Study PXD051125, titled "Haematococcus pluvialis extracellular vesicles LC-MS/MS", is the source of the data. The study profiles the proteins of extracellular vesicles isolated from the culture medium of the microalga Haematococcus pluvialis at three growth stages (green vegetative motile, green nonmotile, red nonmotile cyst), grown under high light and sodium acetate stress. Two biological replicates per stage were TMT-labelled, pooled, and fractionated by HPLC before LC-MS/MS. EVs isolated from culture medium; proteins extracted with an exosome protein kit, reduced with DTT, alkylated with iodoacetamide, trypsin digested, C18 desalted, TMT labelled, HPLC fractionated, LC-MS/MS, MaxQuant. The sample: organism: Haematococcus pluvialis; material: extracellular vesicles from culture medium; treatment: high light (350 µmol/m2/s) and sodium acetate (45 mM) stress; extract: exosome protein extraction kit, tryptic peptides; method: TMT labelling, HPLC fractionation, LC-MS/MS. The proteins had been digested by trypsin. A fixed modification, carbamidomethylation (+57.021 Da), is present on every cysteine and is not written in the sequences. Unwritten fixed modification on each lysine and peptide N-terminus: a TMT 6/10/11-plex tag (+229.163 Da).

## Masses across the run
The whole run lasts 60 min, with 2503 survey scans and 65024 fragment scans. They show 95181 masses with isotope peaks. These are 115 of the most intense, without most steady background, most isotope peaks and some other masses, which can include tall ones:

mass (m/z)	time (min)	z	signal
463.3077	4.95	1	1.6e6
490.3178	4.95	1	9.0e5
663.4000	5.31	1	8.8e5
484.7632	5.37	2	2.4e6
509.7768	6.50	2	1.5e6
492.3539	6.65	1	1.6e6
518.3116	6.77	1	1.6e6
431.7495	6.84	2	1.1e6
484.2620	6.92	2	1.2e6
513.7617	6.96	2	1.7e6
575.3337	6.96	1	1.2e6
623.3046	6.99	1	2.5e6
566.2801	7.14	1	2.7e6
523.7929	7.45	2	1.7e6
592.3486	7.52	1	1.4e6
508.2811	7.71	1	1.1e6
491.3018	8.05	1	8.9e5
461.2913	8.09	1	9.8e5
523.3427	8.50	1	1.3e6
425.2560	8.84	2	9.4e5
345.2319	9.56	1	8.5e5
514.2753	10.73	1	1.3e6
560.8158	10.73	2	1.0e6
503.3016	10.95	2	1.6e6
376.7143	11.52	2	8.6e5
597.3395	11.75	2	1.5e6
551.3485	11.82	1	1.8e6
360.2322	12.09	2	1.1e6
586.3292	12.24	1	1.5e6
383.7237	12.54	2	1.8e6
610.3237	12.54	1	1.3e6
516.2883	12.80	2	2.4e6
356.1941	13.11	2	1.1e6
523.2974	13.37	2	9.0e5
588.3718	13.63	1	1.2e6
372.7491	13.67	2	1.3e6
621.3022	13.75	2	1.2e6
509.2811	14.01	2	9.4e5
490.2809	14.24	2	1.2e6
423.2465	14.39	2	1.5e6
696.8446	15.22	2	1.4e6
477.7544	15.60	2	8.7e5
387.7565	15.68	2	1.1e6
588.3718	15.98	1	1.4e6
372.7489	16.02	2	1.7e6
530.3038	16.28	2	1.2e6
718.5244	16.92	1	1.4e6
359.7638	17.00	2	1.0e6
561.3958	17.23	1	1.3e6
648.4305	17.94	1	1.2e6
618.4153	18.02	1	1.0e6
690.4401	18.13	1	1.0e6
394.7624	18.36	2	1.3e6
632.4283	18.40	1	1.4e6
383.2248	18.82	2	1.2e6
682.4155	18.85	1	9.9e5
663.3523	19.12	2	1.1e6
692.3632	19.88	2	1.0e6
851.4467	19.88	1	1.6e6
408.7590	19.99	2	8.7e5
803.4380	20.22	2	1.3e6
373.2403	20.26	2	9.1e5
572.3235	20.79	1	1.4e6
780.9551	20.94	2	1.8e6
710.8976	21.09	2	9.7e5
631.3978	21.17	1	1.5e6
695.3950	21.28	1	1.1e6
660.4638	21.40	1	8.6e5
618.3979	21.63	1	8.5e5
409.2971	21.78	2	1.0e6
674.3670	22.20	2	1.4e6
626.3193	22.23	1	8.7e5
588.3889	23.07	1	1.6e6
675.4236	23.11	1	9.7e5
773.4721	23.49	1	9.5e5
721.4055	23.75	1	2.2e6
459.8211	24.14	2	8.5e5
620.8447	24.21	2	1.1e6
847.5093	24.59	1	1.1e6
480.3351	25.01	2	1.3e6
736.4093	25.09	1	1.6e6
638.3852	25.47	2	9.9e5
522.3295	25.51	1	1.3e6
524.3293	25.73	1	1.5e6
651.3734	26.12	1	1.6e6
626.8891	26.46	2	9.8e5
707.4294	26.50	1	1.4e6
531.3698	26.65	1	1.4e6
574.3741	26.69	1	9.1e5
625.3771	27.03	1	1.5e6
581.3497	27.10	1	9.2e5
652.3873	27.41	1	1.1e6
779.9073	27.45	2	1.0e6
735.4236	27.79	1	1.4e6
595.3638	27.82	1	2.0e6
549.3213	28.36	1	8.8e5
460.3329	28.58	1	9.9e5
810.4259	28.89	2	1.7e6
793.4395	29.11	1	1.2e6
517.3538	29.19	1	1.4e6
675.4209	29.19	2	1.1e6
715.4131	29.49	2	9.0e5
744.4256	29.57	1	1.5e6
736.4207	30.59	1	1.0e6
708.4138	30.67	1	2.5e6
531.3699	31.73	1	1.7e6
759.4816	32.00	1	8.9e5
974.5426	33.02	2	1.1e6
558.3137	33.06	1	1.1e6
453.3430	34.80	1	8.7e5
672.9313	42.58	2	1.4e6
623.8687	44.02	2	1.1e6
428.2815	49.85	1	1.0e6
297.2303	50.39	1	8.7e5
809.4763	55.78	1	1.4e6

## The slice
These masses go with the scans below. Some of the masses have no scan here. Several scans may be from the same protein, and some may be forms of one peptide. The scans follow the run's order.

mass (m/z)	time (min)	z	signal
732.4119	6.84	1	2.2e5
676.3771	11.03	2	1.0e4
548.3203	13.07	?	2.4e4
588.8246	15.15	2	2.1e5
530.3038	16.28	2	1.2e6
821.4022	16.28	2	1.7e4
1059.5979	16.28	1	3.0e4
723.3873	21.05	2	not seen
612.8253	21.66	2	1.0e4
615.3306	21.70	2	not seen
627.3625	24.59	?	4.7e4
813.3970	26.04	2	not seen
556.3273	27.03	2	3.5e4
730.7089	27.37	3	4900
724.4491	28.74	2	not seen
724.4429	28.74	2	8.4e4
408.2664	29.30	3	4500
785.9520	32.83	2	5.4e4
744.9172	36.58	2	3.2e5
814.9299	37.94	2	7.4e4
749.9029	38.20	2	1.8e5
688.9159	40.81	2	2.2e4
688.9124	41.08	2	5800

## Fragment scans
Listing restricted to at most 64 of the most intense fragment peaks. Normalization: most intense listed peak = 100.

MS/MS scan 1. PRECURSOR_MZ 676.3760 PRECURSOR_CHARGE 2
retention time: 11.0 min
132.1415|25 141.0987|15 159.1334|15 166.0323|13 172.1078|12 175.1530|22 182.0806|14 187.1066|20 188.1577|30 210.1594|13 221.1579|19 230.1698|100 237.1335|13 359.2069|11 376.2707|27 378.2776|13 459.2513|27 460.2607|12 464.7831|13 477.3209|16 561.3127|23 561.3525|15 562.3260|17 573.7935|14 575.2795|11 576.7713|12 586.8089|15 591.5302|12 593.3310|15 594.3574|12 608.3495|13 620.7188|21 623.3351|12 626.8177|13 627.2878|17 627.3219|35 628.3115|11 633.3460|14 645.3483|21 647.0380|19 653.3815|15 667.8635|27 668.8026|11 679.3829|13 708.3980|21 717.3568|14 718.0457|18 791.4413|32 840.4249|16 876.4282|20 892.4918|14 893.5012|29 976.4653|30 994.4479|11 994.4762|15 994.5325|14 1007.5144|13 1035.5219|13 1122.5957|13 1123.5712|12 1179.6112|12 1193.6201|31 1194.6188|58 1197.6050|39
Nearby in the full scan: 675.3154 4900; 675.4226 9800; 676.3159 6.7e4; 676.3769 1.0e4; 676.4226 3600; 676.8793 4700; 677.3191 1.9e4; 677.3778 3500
Match: ETTAENTK
Confidence: 90%
Matched peaks: 376.2707 = y1, 477.3209 = y2, 791.4413 = y5, 892.4918 = y6, 359.2069 = b1, 460.2607 = b2, 561.3127 = b3, 976.4653 = b7, 667.8635 = prec-NH3++, 230.1698 = intact tag

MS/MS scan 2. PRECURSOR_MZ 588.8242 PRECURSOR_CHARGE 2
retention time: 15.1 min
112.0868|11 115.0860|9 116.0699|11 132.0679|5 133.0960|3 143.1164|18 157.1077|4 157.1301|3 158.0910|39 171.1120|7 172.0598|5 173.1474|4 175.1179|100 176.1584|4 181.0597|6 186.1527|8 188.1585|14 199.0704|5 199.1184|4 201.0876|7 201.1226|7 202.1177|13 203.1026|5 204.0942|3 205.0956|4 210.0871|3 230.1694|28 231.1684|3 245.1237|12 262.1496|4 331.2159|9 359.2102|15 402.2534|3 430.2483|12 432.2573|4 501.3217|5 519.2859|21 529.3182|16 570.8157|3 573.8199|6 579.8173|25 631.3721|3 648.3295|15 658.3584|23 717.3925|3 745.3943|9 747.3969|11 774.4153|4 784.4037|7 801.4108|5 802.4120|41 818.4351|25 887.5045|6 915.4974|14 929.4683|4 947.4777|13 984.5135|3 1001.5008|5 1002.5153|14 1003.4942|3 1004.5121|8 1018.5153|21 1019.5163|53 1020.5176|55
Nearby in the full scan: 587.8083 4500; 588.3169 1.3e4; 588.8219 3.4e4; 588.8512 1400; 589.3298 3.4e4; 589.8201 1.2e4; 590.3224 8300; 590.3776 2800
Match: EAVESGISR
Confidence: 99%
Matched peaks: 175.1179 = y1, 262.1496 = y2, 432.2573 = y4, 519.2859 = y5, 648.3295 = y6, 747.3969 = y7, 818.4351 = y8, 359.2102 = b1, 430.2483 = b2, 529.3182 = b3, 658.3584 = b4, 745.3943 = b5, 802.4120 = b6, 915.4974 = b7, 157.1077 = y1-H2O, 158.0910 = y1-NH3, 245.1237 = y2-NH3, 801.4108 = y8-NH3, 784.4037 = b6-H2O, 984.5135 = b8-H2O, 331.2159 = a1, 402.2534 = a2, 501.3217 = a3, 717.3925 = a5, 774.4153 = a6, 887.5045 = a7, 579.8173 = prec-H2O++, 143.1164 = int(AV-CO), 171.1120 = int(AV), 201.1226 = int(IS), 112.0868 = Imm-R-NH3, 230.1694 = intact tag

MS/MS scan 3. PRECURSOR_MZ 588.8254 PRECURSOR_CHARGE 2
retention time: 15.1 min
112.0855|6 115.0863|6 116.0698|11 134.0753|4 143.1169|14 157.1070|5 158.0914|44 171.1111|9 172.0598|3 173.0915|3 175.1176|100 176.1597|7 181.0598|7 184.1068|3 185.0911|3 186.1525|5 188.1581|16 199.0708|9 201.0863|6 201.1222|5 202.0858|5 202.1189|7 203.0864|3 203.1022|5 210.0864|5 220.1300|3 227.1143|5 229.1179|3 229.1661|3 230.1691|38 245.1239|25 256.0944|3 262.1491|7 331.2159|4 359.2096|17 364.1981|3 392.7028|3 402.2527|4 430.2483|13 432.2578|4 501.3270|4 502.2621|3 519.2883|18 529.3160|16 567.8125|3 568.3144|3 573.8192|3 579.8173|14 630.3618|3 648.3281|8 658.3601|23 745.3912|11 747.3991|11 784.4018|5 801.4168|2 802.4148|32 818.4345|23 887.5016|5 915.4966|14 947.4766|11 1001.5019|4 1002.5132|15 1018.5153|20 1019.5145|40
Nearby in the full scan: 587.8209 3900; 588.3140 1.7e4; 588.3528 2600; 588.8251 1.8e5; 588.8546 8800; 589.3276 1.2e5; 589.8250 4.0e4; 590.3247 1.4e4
Same precursor as scan 2 and at about the same time. The peaks in common include that scan's b7, y1, y2, y4, y5, y6, y7 and y8.
Match: EAVESGISR
Confidence: 99%
Matched peaks: 175.1176 = y1, 262.1491 = y2, 432.2578 = y4, 519.2883 = y5, 648.3281 = y6, 747.3991 = y7, 818.4345 = y8, 359.2096 = b1, 430.2483 = b2, 529.3160 = b3, 658.3601 = b4, 745.3912 = b5, 802.4148 = b6, 915.4966 = b7, 157.1070 = y1-H2O, 158.0914 = y1-NH3, 245.1239 = y2-NH3, 502.2621 = y5-NH3, 801.4168 = y8-NH3, 784.4018 = b6-H2O, 331.2159 = a1, 402.2527 = a2, 501.3270 = a3, 630.3618 = a4, 887.5016 = a7, 579.8173 = prec-H2O++, 143.1169 = int(AV-CO), 171.1111 = int(AV), 201.1222 = int(IS), 229.1179 = int(VE), 112.0855 = Imm-R-NH3, 230.1691 = intact tag

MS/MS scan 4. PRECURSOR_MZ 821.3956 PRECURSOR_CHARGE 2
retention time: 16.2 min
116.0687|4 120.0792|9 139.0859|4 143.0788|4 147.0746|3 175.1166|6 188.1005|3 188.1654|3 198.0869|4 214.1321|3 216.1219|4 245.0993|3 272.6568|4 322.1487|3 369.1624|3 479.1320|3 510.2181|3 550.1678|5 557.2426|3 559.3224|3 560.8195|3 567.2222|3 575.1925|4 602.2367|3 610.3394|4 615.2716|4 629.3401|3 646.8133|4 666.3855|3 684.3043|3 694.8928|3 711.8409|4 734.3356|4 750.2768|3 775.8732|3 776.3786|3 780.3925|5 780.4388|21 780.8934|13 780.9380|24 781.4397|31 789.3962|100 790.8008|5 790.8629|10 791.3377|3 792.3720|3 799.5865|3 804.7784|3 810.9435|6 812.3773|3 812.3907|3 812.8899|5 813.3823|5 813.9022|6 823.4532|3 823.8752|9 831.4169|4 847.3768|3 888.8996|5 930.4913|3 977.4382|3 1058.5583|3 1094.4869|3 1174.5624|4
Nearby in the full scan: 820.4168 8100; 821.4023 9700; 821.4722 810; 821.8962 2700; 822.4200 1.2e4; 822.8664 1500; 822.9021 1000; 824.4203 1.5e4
Match: NNTGSQVQDFM(ox)R
Confidence: 90%
Matched peaks: 175.1166 = y1, 322.1487 = y2, 831.4169 = b6, 930.4913 = b7, 1058.5583 = b8, 567.2222 = y4-NH3, 789.3962 = prec-CH4SO++, 812.3907 = prec-H2O++, 812.8899 = prec-NH3++, 120.0792 = Imm-F

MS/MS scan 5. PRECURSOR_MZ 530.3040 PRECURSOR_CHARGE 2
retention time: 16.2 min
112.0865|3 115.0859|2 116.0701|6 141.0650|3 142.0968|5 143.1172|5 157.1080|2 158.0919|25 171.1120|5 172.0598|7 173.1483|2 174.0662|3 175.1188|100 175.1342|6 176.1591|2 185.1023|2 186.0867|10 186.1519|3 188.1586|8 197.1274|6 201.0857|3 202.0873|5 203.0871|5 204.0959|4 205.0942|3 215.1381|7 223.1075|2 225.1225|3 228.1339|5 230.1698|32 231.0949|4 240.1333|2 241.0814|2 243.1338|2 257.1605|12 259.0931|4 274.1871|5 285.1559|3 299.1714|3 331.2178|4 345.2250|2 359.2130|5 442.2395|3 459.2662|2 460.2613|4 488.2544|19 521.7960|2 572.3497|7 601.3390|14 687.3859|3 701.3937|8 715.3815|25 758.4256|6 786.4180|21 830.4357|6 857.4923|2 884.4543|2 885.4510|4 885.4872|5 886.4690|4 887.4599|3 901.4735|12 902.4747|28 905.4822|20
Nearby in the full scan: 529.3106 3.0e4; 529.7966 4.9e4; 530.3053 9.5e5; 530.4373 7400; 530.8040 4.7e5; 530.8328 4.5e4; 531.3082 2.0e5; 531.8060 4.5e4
Match: EEINAVR
Confidence: 90%
Matched peaks: 175.1188 = y1, 274.1871 = y2, 345.2250 = y3, 459.2662 = y4, 572.3497 = y5, 701.3937 = y6, 359.2130 = b1, 488.2544 = b2, 601.3390 = b3, 715.3815 = b4, 786.4180 = b5, 885.4872 = b6, 157.1080 = y1-H2O, 158.0919 = y1-NH3, 257.1605 = y2-NH3, 442.2395 = y4-NH3, 331.2178 = a1, 460.2613 = a2, 687.3859 = a4, 758.4256 = a5, 857.4923 = a6, 143.1172 = int(AV-CO), 171.1120 = int(AV), 186.0867 = int(NA), 215.1381 = int(EI-CO), 225.1225 = int(EI-H2O), 228.1339 = int(IN), 243.1338 = int(EI), 285.1559 = int(NAV), 299.1714 = int(INA), 112.0865 = Imm-R-NH3, 230.1698 = intact tag

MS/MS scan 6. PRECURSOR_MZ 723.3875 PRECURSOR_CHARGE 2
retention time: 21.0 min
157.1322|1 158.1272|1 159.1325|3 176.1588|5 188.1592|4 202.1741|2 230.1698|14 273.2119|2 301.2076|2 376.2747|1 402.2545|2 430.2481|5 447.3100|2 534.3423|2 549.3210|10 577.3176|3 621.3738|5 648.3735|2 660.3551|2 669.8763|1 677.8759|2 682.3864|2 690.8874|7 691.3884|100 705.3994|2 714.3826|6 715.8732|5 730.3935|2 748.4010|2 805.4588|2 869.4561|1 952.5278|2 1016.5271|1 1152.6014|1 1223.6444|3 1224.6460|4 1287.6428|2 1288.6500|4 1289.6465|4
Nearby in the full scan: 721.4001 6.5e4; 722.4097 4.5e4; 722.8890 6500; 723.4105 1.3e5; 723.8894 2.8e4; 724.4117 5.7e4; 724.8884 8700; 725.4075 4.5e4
Match: AEFM(ox)TSSAK
Confidence: 99%
Matched peaks: 376.2747 = y1, 447.3100 = y2, 534.3423 = y3, 621.3738 = y4, 869.4561 = y6, 1016.5271 = y7, 301.2076 = b1, 430.2481 = b2, 577.3176 = b3, 705.3994 = y5-NH3, 805.4588 = y6-CH4SO, 952.5278 = y7-CH4SO, 660.3551 = b4-CH4SO, 273.2119 = a1, 402.2545 = a2, 549.3210 = a3, 691.3884 = prec-CH4SO++, 714.3826 = prec-H2O++, 230.1698 = intact tag

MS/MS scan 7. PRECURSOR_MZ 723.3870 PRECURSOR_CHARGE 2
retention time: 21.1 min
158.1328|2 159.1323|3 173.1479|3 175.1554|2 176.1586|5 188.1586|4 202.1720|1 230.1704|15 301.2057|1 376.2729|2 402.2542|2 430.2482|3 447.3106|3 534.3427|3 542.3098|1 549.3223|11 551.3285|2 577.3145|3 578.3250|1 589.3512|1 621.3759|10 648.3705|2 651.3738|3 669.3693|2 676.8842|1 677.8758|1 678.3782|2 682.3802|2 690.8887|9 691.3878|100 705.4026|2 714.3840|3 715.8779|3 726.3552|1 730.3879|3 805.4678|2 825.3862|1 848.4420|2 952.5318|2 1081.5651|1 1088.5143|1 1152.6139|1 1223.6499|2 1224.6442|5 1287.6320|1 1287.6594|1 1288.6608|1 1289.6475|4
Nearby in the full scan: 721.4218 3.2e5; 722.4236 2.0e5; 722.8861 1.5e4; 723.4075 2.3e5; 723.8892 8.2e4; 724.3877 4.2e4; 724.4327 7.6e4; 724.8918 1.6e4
Same precursor as scan 6 and at about the same time. Recurring here: scan 6's b1, b2, b3, y1, y2, y3 and y4.
Match: AEFM(ox)TSSAK
Confidence: 99%
Matched peaks: 376.2729 = y1, 447.3106 = y2, 534.3427 = y3, 621.3759 = y4, 301.2057 = b1, 430.2482 = b2, 577.3145 = b3, 952.5318 = y7-CH4SO, 1081.5651 = y8-CH4SO, 402.2542 = a2, 549.3223 = a3, 691.3878 = prec-CH4SO++, 714.3840 = prec-H2O++, 230.1704 = intact tag

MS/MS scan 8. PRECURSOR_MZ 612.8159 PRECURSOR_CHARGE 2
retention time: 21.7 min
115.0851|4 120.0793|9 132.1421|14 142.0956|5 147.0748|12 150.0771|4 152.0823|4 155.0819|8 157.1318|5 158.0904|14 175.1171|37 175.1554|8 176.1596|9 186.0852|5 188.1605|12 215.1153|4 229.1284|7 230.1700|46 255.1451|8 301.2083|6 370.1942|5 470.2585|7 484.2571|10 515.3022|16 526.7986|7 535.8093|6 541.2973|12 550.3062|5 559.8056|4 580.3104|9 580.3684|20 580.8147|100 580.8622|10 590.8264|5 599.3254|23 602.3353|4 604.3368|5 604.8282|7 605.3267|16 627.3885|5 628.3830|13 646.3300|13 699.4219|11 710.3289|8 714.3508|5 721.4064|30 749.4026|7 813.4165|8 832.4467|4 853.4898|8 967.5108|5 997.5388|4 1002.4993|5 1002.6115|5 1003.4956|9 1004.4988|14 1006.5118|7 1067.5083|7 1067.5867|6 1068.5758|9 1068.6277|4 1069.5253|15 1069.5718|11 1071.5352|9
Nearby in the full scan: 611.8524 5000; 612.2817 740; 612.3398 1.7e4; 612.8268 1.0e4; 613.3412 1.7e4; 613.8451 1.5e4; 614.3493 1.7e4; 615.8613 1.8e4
Match: AVDSFM(ox)GPR
Confidence: 98%
Matched peaks: 175.1171 = y1, 710.3289 = y6, 301.2083 = b1, 515.3022 = b3, 602.3353 = b4, 749.4026 = b5, 158.0904 = y1-NH3, 255.1451 = y2-NH3, 646.3300 = y6-CH4SO, 721.4064 = a5, 580.8147 = prec-CH4SO++, 120.0793 = Imm-F, 230.1700 = intact tag

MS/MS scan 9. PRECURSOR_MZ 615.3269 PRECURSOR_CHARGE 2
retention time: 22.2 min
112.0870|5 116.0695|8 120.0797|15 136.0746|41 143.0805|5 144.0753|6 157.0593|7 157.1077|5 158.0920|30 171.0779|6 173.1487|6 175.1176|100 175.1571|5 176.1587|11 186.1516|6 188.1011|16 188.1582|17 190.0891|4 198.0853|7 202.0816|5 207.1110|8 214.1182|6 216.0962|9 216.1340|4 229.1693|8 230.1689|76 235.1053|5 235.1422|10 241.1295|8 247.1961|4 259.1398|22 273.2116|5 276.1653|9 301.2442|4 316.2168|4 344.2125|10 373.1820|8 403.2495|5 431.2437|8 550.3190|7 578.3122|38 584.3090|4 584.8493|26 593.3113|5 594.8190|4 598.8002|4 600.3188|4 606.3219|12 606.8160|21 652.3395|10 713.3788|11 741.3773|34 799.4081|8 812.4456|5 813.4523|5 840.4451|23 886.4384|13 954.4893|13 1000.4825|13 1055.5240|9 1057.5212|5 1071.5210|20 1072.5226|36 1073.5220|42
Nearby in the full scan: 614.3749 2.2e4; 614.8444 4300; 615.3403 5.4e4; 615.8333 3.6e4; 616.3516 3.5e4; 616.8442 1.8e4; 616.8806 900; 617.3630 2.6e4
Match: NSFYVNTR
Confidence: 99%
Matched peaks: 175.1176 = y1, 276.1653 = y2, 652.3395 = y5, 799.4081 = y6, 886.4384 = y7, 344.2125 = b1, 431.2437 = b2, 578.3122 = b3, 741.3773 = b4, 840.4451 = b5, 954.4893 = b6, 1055.5240 = b7, 157.1077 = y1-H2O, 158.0920 = y1-NH3, 259.1398 = y2-NH3, 373.1820 = y3-NH3, 316.2168 = a1, 403.2495 = a2, 550.3190 = a3, 713.3788 = a4, 812.4456 = a5, 606.3219 = prec-H2O++, 606.8160 = prec-NH3++, 188.1011 = int(NT-CO), 198.0853 = int(NT-H2O), 207.1110 = int(SF-CO), 214.1182 = int(VN), 216.0962 = int(NT), 235.1053 = int(SF), 112.0870 = Imm-R-NH3, 120.0797 = Imm-F, 136.0746 = Imm-Y, 230.1689 = intact tag

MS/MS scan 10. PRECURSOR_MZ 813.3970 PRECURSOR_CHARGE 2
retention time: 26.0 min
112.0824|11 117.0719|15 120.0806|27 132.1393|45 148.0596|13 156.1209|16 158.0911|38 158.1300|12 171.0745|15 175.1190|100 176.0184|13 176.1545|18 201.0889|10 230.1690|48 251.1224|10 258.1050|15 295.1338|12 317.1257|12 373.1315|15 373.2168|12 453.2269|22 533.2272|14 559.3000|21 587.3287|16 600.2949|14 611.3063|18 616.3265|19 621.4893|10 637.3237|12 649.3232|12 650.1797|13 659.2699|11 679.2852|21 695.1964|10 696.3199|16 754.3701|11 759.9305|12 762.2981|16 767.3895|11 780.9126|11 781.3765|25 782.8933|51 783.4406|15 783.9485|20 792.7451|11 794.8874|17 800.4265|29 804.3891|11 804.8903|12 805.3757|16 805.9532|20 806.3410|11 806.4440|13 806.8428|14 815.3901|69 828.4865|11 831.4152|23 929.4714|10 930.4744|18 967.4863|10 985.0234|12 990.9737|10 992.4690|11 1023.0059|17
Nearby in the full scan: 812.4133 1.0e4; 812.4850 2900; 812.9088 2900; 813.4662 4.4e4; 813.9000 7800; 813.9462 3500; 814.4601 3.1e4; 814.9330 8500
Relative to scan 4, this peptide measures about 16.00 Da lighter. Recurring here: that scan's b6, b7 and y1.
Match: NNTGSQVQDFMR
Confidence: 99%
Matched peaks: 175.1190 = y1, 453.2269 = y3, 696.3199 = y5, 559.3000 = b3, 616.3265 = b4, 831.4152 = b6, 930.4744 = b7, 158.0911 = y1-NH3, 679.2852 = y5-NH3, 992.4690 = y8-H2O, 804.3891 = prec-H2O++, 804.8903 = prec-NH3++, 120.0806 = Imm-F, 230.1690 = intact tag

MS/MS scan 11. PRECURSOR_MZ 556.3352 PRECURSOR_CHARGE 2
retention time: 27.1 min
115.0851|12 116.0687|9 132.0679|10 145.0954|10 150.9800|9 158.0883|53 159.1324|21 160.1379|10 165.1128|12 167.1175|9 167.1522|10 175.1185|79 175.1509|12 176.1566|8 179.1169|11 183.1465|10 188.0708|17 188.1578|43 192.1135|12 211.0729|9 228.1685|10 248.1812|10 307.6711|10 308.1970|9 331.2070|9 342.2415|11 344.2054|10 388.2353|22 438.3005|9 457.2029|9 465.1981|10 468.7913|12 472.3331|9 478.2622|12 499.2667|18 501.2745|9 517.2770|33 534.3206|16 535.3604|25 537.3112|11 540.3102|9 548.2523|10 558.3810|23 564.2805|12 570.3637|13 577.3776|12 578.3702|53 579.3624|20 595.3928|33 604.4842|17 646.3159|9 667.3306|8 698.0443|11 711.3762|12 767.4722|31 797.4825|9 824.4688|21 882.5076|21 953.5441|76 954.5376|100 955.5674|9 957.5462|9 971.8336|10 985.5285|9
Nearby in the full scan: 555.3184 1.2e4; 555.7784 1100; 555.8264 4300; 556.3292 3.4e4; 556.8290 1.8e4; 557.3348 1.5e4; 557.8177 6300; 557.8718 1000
Match: DATPPLIR
Confidence: 70%
Matched peaks: 175.1185 = y1, 595.3928 = y5, 767.4722 = y7, 517.2770 = b3, 711.3762 = b5, 824.4688 = b6, 578.3702 = y5-NH3, 499.2667 = b3-H2O, 388.2353 = a2, 308.1970 = int(PPL)

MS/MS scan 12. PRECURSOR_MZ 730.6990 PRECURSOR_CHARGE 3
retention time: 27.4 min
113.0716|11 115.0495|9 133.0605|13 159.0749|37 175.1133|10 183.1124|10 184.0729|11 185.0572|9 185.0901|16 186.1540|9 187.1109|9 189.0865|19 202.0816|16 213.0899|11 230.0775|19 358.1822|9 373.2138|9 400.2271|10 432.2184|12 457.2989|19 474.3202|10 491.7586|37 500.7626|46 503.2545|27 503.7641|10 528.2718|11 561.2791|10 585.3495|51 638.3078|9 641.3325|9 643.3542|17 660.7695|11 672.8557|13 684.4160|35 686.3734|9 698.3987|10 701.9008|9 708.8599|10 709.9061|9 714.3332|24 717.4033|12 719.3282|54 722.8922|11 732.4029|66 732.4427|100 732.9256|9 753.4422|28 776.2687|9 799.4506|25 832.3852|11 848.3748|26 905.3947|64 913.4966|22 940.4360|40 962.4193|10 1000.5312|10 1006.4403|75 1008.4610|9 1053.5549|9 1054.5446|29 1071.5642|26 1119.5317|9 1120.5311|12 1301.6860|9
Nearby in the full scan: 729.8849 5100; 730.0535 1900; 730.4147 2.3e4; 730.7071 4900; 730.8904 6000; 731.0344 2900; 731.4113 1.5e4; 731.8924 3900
Match: NLQVDNSALTGESEAQER
Confidence: 99%
Matched peaks: 432.2184 = y3, 503.2545 = y4, 719.3282 = y6, 848.3748 = y7, 905.3947 = y8, 1006.4403 = y9, 1119.5317 = y10, 457.2989 = b2, 585.3495 = b3, 684.4160 = b4, 799.4506 = b5, 913.4966 = b6, 1000.5312 = b7, 1071.5642 = b8, 1053.5549 = b8-H2O, 1054.5446 = b8-NH3, 1120.5311 = y10 isotope

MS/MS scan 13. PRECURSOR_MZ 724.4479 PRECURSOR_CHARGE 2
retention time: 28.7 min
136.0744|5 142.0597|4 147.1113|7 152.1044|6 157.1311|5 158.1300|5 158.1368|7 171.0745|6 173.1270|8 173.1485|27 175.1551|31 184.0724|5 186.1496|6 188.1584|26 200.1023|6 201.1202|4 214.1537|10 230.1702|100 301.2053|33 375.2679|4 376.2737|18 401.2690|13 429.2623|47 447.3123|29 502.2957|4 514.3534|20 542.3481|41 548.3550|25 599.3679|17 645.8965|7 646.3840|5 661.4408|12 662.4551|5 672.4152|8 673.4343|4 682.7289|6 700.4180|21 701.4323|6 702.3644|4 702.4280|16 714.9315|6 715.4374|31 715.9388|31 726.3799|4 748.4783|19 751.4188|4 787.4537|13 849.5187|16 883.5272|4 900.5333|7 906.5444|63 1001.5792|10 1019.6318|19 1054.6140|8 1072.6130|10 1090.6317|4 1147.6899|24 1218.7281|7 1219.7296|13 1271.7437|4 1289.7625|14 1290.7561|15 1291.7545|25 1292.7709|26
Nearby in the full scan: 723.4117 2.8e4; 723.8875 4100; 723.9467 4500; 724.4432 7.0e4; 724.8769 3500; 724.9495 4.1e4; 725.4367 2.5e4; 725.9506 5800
Match: AQIGTSLTAK
Confidence: 99%
Matched peaks: 376.2737 = y1, 447.3123 = y2, 548.3550 = y3, 661.4408 = y4, 748.4783 = y5, 849.5187 = y6, 906.5444 = y7, 1019.6318 = y8, 1147.6899 = y9, 301.2053 = b1, 429.2623 = b2, 542.3481 = b3, 599.3679 = b4, 700.4180 = b5, 787.4537 = b6, 900.5333 = b7, 1001.5792 = b8, 1072.6130 = b9, 1054.6140 = b9-H2O, 401.2690 = a2, 514.3534 = a3, 715.4374 = prec-H2O++, 715.9388 = prec-NH3++, 230.1702 = intact tag

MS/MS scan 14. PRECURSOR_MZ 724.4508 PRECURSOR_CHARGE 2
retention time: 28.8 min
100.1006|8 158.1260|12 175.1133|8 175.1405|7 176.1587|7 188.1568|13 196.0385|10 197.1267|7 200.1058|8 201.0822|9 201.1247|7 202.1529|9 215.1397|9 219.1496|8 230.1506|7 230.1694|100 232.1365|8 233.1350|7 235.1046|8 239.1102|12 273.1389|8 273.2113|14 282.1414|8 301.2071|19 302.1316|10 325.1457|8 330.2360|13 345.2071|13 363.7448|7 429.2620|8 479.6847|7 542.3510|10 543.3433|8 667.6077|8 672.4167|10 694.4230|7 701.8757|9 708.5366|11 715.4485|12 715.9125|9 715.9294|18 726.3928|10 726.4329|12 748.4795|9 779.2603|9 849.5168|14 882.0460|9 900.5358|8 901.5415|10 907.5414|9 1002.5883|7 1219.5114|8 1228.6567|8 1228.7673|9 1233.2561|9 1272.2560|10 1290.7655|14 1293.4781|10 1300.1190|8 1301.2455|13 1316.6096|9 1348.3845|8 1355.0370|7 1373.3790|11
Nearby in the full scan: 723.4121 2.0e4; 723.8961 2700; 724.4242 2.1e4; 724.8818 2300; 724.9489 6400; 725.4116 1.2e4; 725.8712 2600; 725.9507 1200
The same precursor as scan 13 and at about the same time. The peaks in common include scan 13's b1, b2, b3, b7, y5 and y6.
Match: AQIGTSLTAK
Confidence: 70%
Matched peaks: 748.4795 = y5, 849.5168 = y6, 301.2071 = b1, 429.2620 = b2, 542.3510 = b3, 900.5358 = b7, 1002.5883 = y8-NH3, 273.2113 = a1, 715.4485 = prec-H2O++, 715.9294 = prec-NH3++, 230.1694 = intact tag

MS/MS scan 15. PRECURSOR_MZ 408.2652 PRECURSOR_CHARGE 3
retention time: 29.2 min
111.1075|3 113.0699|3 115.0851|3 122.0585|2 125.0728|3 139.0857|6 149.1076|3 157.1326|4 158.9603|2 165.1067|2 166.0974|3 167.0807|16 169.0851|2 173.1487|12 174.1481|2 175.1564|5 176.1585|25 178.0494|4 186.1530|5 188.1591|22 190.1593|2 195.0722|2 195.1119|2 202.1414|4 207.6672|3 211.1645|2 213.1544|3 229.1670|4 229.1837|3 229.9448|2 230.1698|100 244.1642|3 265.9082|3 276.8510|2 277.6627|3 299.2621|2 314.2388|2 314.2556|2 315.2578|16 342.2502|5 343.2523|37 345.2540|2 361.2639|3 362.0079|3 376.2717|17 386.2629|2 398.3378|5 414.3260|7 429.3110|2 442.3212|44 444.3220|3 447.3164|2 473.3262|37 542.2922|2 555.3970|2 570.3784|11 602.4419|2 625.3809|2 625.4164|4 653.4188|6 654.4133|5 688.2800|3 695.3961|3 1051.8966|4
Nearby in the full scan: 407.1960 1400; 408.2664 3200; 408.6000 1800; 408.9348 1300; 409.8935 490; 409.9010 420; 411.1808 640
Match: IVPNPPK
Confidence: 60%
Matched peaks: 376.2717 = y1, 473.3262 = y2, 570.3784 = y3, 343.2523 = b1, 442.3212 = b2, 653.4188 = b4, 315.2578 = a1, 414.3260 = a2, 625.4164 = a4, 230.1698 = intact tag

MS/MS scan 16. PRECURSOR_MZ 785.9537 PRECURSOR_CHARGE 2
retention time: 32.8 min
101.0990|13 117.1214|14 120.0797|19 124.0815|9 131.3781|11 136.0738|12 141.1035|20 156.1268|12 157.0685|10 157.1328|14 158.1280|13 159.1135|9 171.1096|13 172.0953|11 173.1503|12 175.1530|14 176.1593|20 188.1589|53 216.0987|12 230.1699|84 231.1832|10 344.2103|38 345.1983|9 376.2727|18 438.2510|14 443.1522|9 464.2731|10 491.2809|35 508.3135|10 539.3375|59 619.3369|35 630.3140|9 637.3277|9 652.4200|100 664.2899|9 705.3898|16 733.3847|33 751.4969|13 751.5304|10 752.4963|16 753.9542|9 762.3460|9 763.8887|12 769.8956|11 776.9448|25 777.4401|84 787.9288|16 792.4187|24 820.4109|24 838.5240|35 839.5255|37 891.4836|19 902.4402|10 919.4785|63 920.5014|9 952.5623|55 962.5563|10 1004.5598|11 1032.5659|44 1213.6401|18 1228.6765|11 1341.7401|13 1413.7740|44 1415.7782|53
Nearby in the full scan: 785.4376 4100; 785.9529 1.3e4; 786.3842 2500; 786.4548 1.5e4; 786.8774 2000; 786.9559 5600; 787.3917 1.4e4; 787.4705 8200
Match: NFQNSVIYK
Confidence: 99%
Matched peaks: 376.2727 = y1, 539.3375 = y2, 652.4200 = y3, 751.4969 = y4, 838.5240 = y5, 952.5623 = y6, 344.2103 = b1, 491.2809 = b2, 619.3369 = b3, 733.3847 = b4, 820.4109 = b5, 919.4785 = b6, 1032.5659 = b7, 902.4402 = b6-NH3, 705.3898 = a4, 792.4187 = a5, 891.4836 = a6, 776.9448 = prec-H2O++, 777.4401 = prec-NH3++, 120.0797 = Imm-F, 136.0738 = Imm-Y, 230.1699 = intact tag, 839.5255 = y5 isotope

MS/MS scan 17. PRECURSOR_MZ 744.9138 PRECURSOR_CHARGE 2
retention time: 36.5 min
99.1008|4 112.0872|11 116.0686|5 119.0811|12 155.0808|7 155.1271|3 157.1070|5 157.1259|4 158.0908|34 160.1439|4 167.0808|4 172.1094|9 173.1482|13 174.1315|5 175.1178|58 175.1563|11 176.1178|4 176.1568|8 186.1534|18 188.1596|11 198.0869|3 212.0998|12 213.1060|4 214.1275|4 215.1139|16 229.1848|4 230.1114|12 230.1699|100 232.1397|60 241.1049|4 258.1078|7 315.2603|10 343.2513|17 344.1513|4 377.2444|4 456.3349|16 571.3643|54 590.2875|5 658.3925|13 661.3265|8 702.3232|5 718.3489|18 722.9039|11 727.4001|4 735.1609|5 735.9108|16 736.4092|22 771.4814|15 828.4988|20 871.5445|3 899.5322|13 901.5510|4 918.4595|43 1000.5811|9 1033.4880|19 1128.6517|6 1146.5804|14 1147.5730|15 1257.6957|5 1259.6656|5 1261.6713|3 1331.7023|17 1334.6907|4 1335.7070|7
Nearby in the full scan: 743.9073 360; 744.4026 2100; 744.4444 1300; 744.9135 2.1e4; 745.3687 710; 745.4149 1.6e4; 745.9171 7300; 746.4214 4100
Match: LLDSLGATQEGR
Confidence: 99%
Matched peaks: 175.1178 = y1, 232.1397 = y2, 590.2875 = y5, 661.3265 = y6, 718.3489 = y7, 918.4595 = y9, 1033.4880 = y10, 1146.5804 = y11, 343.2513 = b1, 456.3349 = b2, 571.3643 = b3, 658.3925 = b4, 771.4814 = b5, 828.4988 = b6, 899.5322 = b7, 1000.5811 = b8, 1128.6517 = b9, 1257.6957 = b10, 157.1070 = y1-H2O, 158.0908 = y1-NH3, 214.1275 = y2-H2O, 215.1139 = y2-NH3, 344.1513 = y3-NH3, 315.2603 = a1, 871.5445 = a7, 735.9108 = prec-H2O++, 736.4092 = prec-NH3++, 230.1114 = int(TQ), 258.1078 = int(QE), 112.0872 = Imm-R-NH3, 230.1699 = intact tag

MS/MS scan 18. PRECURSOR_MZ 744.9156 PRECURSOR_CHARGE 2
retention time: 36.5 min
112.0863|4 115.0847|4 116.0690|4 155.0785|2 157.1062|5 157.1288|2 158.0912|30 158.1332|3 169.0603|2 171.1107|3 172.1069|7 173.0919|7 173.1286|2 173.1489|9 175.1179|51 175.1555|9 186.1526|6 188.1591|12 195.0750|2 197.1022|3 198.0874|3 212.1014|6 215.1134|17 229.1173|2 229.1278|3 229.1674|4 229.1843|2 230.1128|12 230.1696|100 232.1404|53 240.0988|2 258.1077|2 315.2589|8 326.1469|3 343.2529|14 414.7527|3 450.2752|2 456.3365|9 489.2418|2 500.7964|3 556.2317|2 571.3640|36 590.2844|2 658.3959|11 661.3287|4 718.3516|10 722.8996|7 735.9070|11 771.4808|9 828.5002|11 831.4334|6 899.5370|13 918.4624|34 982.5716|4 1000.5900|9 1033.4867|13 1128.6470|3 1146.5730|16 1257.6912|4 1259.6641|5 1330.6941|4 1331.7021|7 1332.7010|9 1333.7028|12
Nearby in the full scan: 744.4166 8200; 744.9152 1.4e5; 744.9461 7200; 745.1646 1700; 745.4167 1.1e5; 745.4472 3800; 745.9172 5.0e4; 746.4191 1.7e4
The same precursor as scan 17 and at about the same time. The peaks in common include that scan's y1, y2, y5, y6, y7, y9, y10 and y11.
Match: LLDSLGATQEGR
Confidence: 99%
Matched peaks: 175.1179 = y1, 232.1404 = y2, 489.2418 = y4, 590.2844 = y5, 661.3287 = y6, 718.3516 = y7, 831.4334 = y8, 918.4624 = y9, 1033.4867 = y10, 1146.5730 = y11, 343.2529 = b1, 456.3365 = b2, 571.3640 = b3, 658.3959 = b4, 771.4808 = b5, 828.5002 = b6, 899.5370 = b7, 1000.5900 = b8, 1128.6470 = b9, 1257.6912 = b10, 157.1062 = y1-H2O, 158.0912 = y1-NH3, 215.1134 = y2-NH3, 982.5716 = b8-H2O, 315.2589 = a1, 735.9070 = prec-H2O++, 171.1107 = int(LG), 173.0919 = int(AT), 212.1014 = int(TQ-H2O), 229.1173 = int(LD), 230.1128 = int(TQ), 240.0988 = int(QE-H2O), 258.1077 = int(QE), 112.0863 = Imm-R-NH3, 230.1696 = intact tag

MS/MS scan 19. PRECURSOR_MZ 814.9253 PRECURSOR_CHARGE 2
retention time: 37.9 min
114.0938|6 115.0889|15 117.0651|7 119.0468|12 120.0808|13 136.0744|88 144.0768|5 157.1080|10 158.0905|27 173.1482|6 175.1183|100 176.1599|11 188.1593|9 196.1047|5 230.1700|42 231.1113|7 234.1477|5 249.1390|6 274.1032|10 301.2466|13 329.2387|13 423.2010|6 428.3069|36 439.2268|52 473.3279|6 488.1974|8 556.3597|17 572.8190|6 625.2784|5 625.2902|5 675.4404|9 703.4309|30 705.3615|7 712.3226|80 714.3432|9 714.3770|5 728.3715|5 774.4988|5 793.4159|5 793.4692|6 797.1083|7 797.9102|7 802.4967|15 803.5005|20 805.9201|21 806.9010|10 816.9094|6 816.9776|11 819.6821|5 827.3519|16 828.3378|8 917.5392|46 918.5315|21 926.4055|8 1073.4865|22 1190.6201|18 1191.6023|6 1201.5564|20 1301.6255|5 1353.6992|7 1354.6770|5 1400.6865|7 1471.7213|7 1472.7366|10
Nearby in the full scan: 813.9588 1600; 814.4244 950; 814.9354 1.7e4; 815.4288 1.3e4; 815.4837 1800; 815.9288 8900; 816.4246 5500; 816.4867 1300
Match: VVQFVDSADYTR
Confidence: 99%
Matched peaks: 175.1183 = y1, 439.2268 = y3, 625.2902 = y5, 712.3226 = y6, 827.3519 = y7, 926.4055 = y8, 1073.4865 = y9, 1201.5564 = y10, 329.2387 = b1, 428.3069 = b2, 556.3597 = b3, 703.4309 = b4, 802.4967 = b5, 917.5392 = b6, 1190.6201 = b9, 1353.6992 = b10, 157.1080 = y1-H2O, 158.0905 = y1-NH3, 301.2466 = a1, 675.4404 = a4, 774.4988 = a5, 805.9201 = prec-H2O++, 274.1032 = int(DSA), 120.0808 = Imm-F, 136.0744 = Imm-Y, 230.1700 = intact tag

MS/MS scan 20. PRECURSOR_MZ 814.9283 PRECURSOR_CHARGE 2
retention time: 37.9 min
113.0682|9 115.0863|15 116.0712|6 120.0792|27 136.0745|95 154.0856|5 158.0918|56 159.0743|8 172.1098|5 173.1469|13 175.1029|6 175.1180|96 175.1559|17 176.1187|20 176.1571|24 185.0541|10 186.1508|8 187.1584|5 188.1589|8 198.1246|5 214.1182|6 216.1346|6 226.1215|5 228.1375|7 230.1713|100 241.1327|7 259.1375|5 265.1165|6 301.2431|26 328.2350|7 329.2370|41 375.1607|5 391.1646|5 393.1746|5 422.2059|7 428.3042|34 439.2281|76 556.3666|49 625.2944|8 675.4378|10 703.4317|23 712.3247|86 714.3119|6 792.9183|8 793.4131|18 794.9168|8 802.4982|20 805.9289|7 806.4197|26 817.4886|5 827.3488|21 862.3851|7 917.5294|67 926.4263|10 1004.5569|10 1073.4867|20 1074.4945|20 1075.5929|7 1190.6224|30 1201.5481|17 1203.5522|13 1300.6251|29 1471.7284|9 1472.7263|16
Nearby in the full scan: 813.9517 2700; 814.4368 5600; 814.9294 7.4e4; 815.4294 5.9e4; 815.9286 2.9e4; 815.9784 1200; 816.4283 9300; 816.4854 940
The same precursor as scan 19 and at about the same time. Shared peaks include that scan's y1, y3, y5, y6, y7, y8, y9 and y10.
Match: VVQFVDSADYTR
Confidence: 99%
Matched peaks: 175.1180 = y1, 439.2281 = y3, 625.2944 = y5, 712.3247 = y6, 827.3488 = y7, 926.4263 = y8, 1073.4867 = y9, 1201.5481 = y10, 1300.6251 = y11, 329.2370 = b1, 428.3042 = b2, 556.3666 = b3, 703.4317 = b4, 802.4982 = b5, 917.5294 = b6, 1004.5569 = b7, 1075.5929 = b8, 1190.6224 = b9, 158.0918 = y1-NH3, 259.1375 = y2-NH3, 422.2059 = y3-NH3, 301.2431 = a1, 675.4378 = a4, 805.9289 = prec-H2O++, 806.4197 = prec-NH3++, 159.0743 = int(SA), 265.1165 = int(YT), 120.0792 = Imm-F, 136.0745 = Imm-Y, 230.1713 = intact tag, 1074.4945 = y9 isotope

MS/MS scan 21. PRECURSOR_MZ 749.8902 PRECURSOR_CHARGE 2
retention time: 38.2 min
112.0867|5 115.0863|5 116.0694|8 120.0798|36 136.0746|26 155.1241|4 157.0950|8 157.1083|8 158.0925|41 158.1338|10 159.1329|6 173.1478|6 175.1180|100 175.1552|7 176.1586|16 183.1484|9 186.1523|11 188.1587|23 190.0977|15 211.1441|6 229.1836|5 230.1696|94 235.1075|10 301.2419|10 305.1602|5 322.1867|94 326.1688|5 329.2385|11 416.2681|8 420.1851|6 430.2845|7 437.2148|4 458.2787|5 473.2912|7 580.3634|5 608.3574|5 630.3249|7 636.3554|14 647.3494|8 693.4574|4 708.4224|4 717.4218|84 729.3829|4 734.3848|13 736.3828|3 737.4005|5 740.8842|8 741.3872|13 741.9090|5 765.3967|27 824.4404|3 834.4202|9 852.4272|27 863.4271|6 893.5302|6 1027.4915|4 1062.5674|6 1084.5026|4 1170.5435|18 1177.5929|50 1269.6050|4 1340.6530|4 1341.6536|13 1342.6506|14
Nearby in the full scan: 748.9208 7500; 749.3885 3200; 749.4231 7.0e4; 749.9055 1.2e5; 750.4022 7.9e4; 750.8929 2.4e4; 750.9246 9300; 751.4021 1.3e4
Match: VSGYESPLDFR
Confidence: 99%
Matched peaks: 175.1180 = y1, 322.1867 = y2, 437.2148 = y3, 647.3494 = y5, 734.3848 = y6, 863.4271 = y7, 1170.5435 = y10, 329.2385 = b1, 416.2681 = b2, 473.2912 = b3, 636.3554 = b4, 765.3967 = b5, 852.4272 = b6, 1062.5674 = b8, 1177.5929 = b9, 157.1083 = y1-H2O, 158.0925 = y1-NH3, 305.1602 = y2-NH3, 420.1851 = y3-NH3, 630.3249 = y5-NH3, 834.4202 = b6-H2O, 301.2419 = a1, 608.3574 = a4, 737.4005 = a5, 824.4404 = a6, 740.8842 = prec-H2O++, 183.1484 = int(PL-CO), 211.1441 = int(PL), 326.1688 = int(PLD), 112.0867 = Imm-R-NH3, 120.0798 = Imm-F, 136.0746 = Imm-Y, 230.1696 = intact tag, 741.3872 = prec-H2O++ isotope

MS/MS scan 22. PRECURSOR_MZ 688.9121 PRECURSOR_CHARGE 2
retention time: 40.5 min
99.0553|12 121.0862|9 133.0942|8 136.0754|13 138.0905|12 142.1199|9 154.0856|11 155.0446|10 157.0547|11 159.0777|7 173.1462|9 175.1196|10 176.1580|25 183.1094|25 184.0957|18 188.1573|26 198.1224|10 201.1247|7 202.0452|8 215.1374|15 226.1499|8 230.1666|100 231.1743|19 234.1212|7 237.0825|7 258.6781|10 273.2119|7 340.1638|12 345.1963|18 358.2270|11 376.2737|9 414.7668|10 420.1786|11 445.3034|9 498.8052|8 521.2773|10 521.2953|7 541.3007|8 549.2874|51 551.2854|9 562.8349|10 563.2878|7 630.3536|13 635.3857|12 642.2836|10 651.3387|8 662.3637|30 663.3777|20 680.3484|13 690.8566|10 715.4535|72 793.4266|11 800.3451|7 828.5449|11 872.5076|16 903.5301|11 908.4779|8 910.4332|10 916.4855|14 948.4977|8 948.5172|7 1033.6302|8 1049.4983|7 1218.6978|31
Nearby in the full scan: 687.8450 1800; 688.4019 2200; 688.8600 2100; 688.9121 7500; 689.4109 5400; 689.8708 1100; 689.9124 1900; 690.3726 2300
Match: N(deam)GFIPIEK
Confidence: 95%
Matched peaks: 376.2737 = y1, 715.4535 = y4, 358.2270 = y4++, 828.5449 = y5, 414.7668 = y5++, 345.1963 = b1, 549.2874 = b3, 662.3637 = b4, 872.5076 = b6, 521.2953 = a3

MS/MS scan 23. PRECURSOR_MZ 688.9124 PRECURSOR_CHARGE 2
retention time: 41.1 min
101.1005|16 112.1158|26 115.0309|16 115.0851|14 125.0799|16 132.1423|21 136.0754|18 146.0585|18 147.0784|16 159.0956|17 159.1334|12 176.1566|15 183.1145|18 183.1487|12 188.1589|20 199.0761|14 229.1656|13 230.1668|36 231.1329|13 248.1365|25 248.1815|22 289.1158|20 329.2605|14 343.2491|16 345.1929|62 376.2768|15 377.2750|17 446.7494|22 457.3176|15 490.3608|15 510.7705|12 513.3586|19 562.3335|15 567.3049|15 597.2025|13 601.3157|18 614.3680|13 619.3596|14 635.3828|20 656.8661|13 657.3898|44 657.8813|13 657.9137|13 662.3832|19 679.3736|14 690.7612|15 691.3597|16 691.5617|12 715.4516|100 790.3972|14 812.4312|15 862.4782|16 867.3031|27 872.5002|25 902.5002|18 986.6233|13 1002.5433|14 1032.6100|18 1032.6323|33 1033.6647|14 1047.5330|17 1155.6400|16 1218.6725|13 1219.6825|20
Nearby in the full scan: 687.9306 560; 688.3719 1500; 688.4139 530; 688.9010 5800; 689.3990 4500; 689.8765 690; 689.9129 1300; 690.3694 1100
Same precursor as scan 22. Shared peaks include scan 22's b1, b6, y1 and y4.
Match: N(deam)GFIPIEK
Confidence: 90%
Matched peaks: 376.2768 = y1, 715.4516 = y4, 1032.6323 = y7, 345.1929 = b1, 662.3832 = b4, 872.5002 = b6

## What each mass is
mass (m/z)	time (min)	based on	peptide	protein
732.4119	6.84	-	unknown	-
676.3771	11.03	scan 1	ETTAENTK	rps2
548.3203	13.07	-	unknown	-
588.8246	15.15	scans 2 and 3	EAVESGISR	Uncharacterized protein (A0A699ZJ58)
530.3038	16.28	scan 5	EEINAVR	rps2
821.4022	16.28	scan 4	NNTGSQVQDFM(ox)R	ArsA/GET3 Anion-transporting ATPase-like domain-containing protein (A0A6A0A0E9)
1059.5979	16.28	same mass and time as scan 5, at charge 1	EEINAVR	rps2
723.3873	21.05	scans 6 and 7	AEFM(ox)TSSAK	ArsA/GET3 Anion-transporting ATPase-like domain-containing protein (A0A6A0A0E9)
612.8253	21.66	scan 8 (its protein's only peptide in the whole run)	AVDSFM(ox)GPR	CHCH domain-containing protein (A0A699ZZS5) (rests on one peptide)
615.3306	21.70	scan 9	NSFYVNTR	rps2
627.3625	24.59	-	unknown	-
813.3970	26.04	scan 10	NNTGSQVQDFMR	ArsA/GET3 Anion-transporting ATPase-like domain-containing protein (A0A6A0A0E9)
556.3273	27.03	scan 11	DATPPLIR (uncertain)	Cation_ATPase_N domain-containing protein (A0A6A0A199), if the peptide is right
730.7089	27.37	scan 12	NLQVDNSALTGESEAQER	Cation_ATPase_N domain-containing protein (A0A6A0A199)
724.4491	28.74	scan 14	AQIGTSLTAK (uncertain)	rps2, if the peptide is right
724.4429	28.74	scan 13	AQIGTSLTAK	rps2
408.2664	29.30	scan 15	IVPNPPK (uncertain)	rps2, if the peptide is right
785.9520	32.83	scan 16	NFQNSVIYK	rps2
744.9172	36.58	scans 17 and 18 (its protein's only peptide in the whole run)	LLDSLGATQEGR	Uncharacterized protein (A0A6A0A3V3) (rests on one peptide)
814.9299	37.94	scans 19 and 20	VVQFVDSADYTR	ArsA/GET3 Anion-transporting ATPase-like domain-containing protein (A0A6A0A0E9)
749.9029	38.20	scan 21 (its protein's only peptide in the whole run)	VSGYESPLDFR	Uncharacterized protein (A0A699ZKN6) (rests on one peptide)
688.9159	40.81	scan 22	N(deam)GFIPIEK	rps2
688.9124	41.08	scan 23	N(deam)GFIPIEK	rps2

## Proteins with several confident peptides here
- Scans 1, 5, 9, 13, 16, 22 and 23: 6 peptides of Small ribosomal subunit protein uS2c (rps2, A0A0S2IDP1, Haematococcus lacustris). These scans cover residues 237-246, 569-576, 842-849, 1100-1108, 1205-1212 and 1406-1412 of its 1477 residues. Scans 14 and 15 may belong here too.
- Scans 4, 6, 7, 10, 19 and 20: 3 peptides of ArsA/GET3 Anion-transporting ATPase-like domain-containing protein (HaLaN_25623, A0A6A0A0E9, Haematococcus lacustris). These scans cover residues 106-126 and 162-173 of its 292 residues.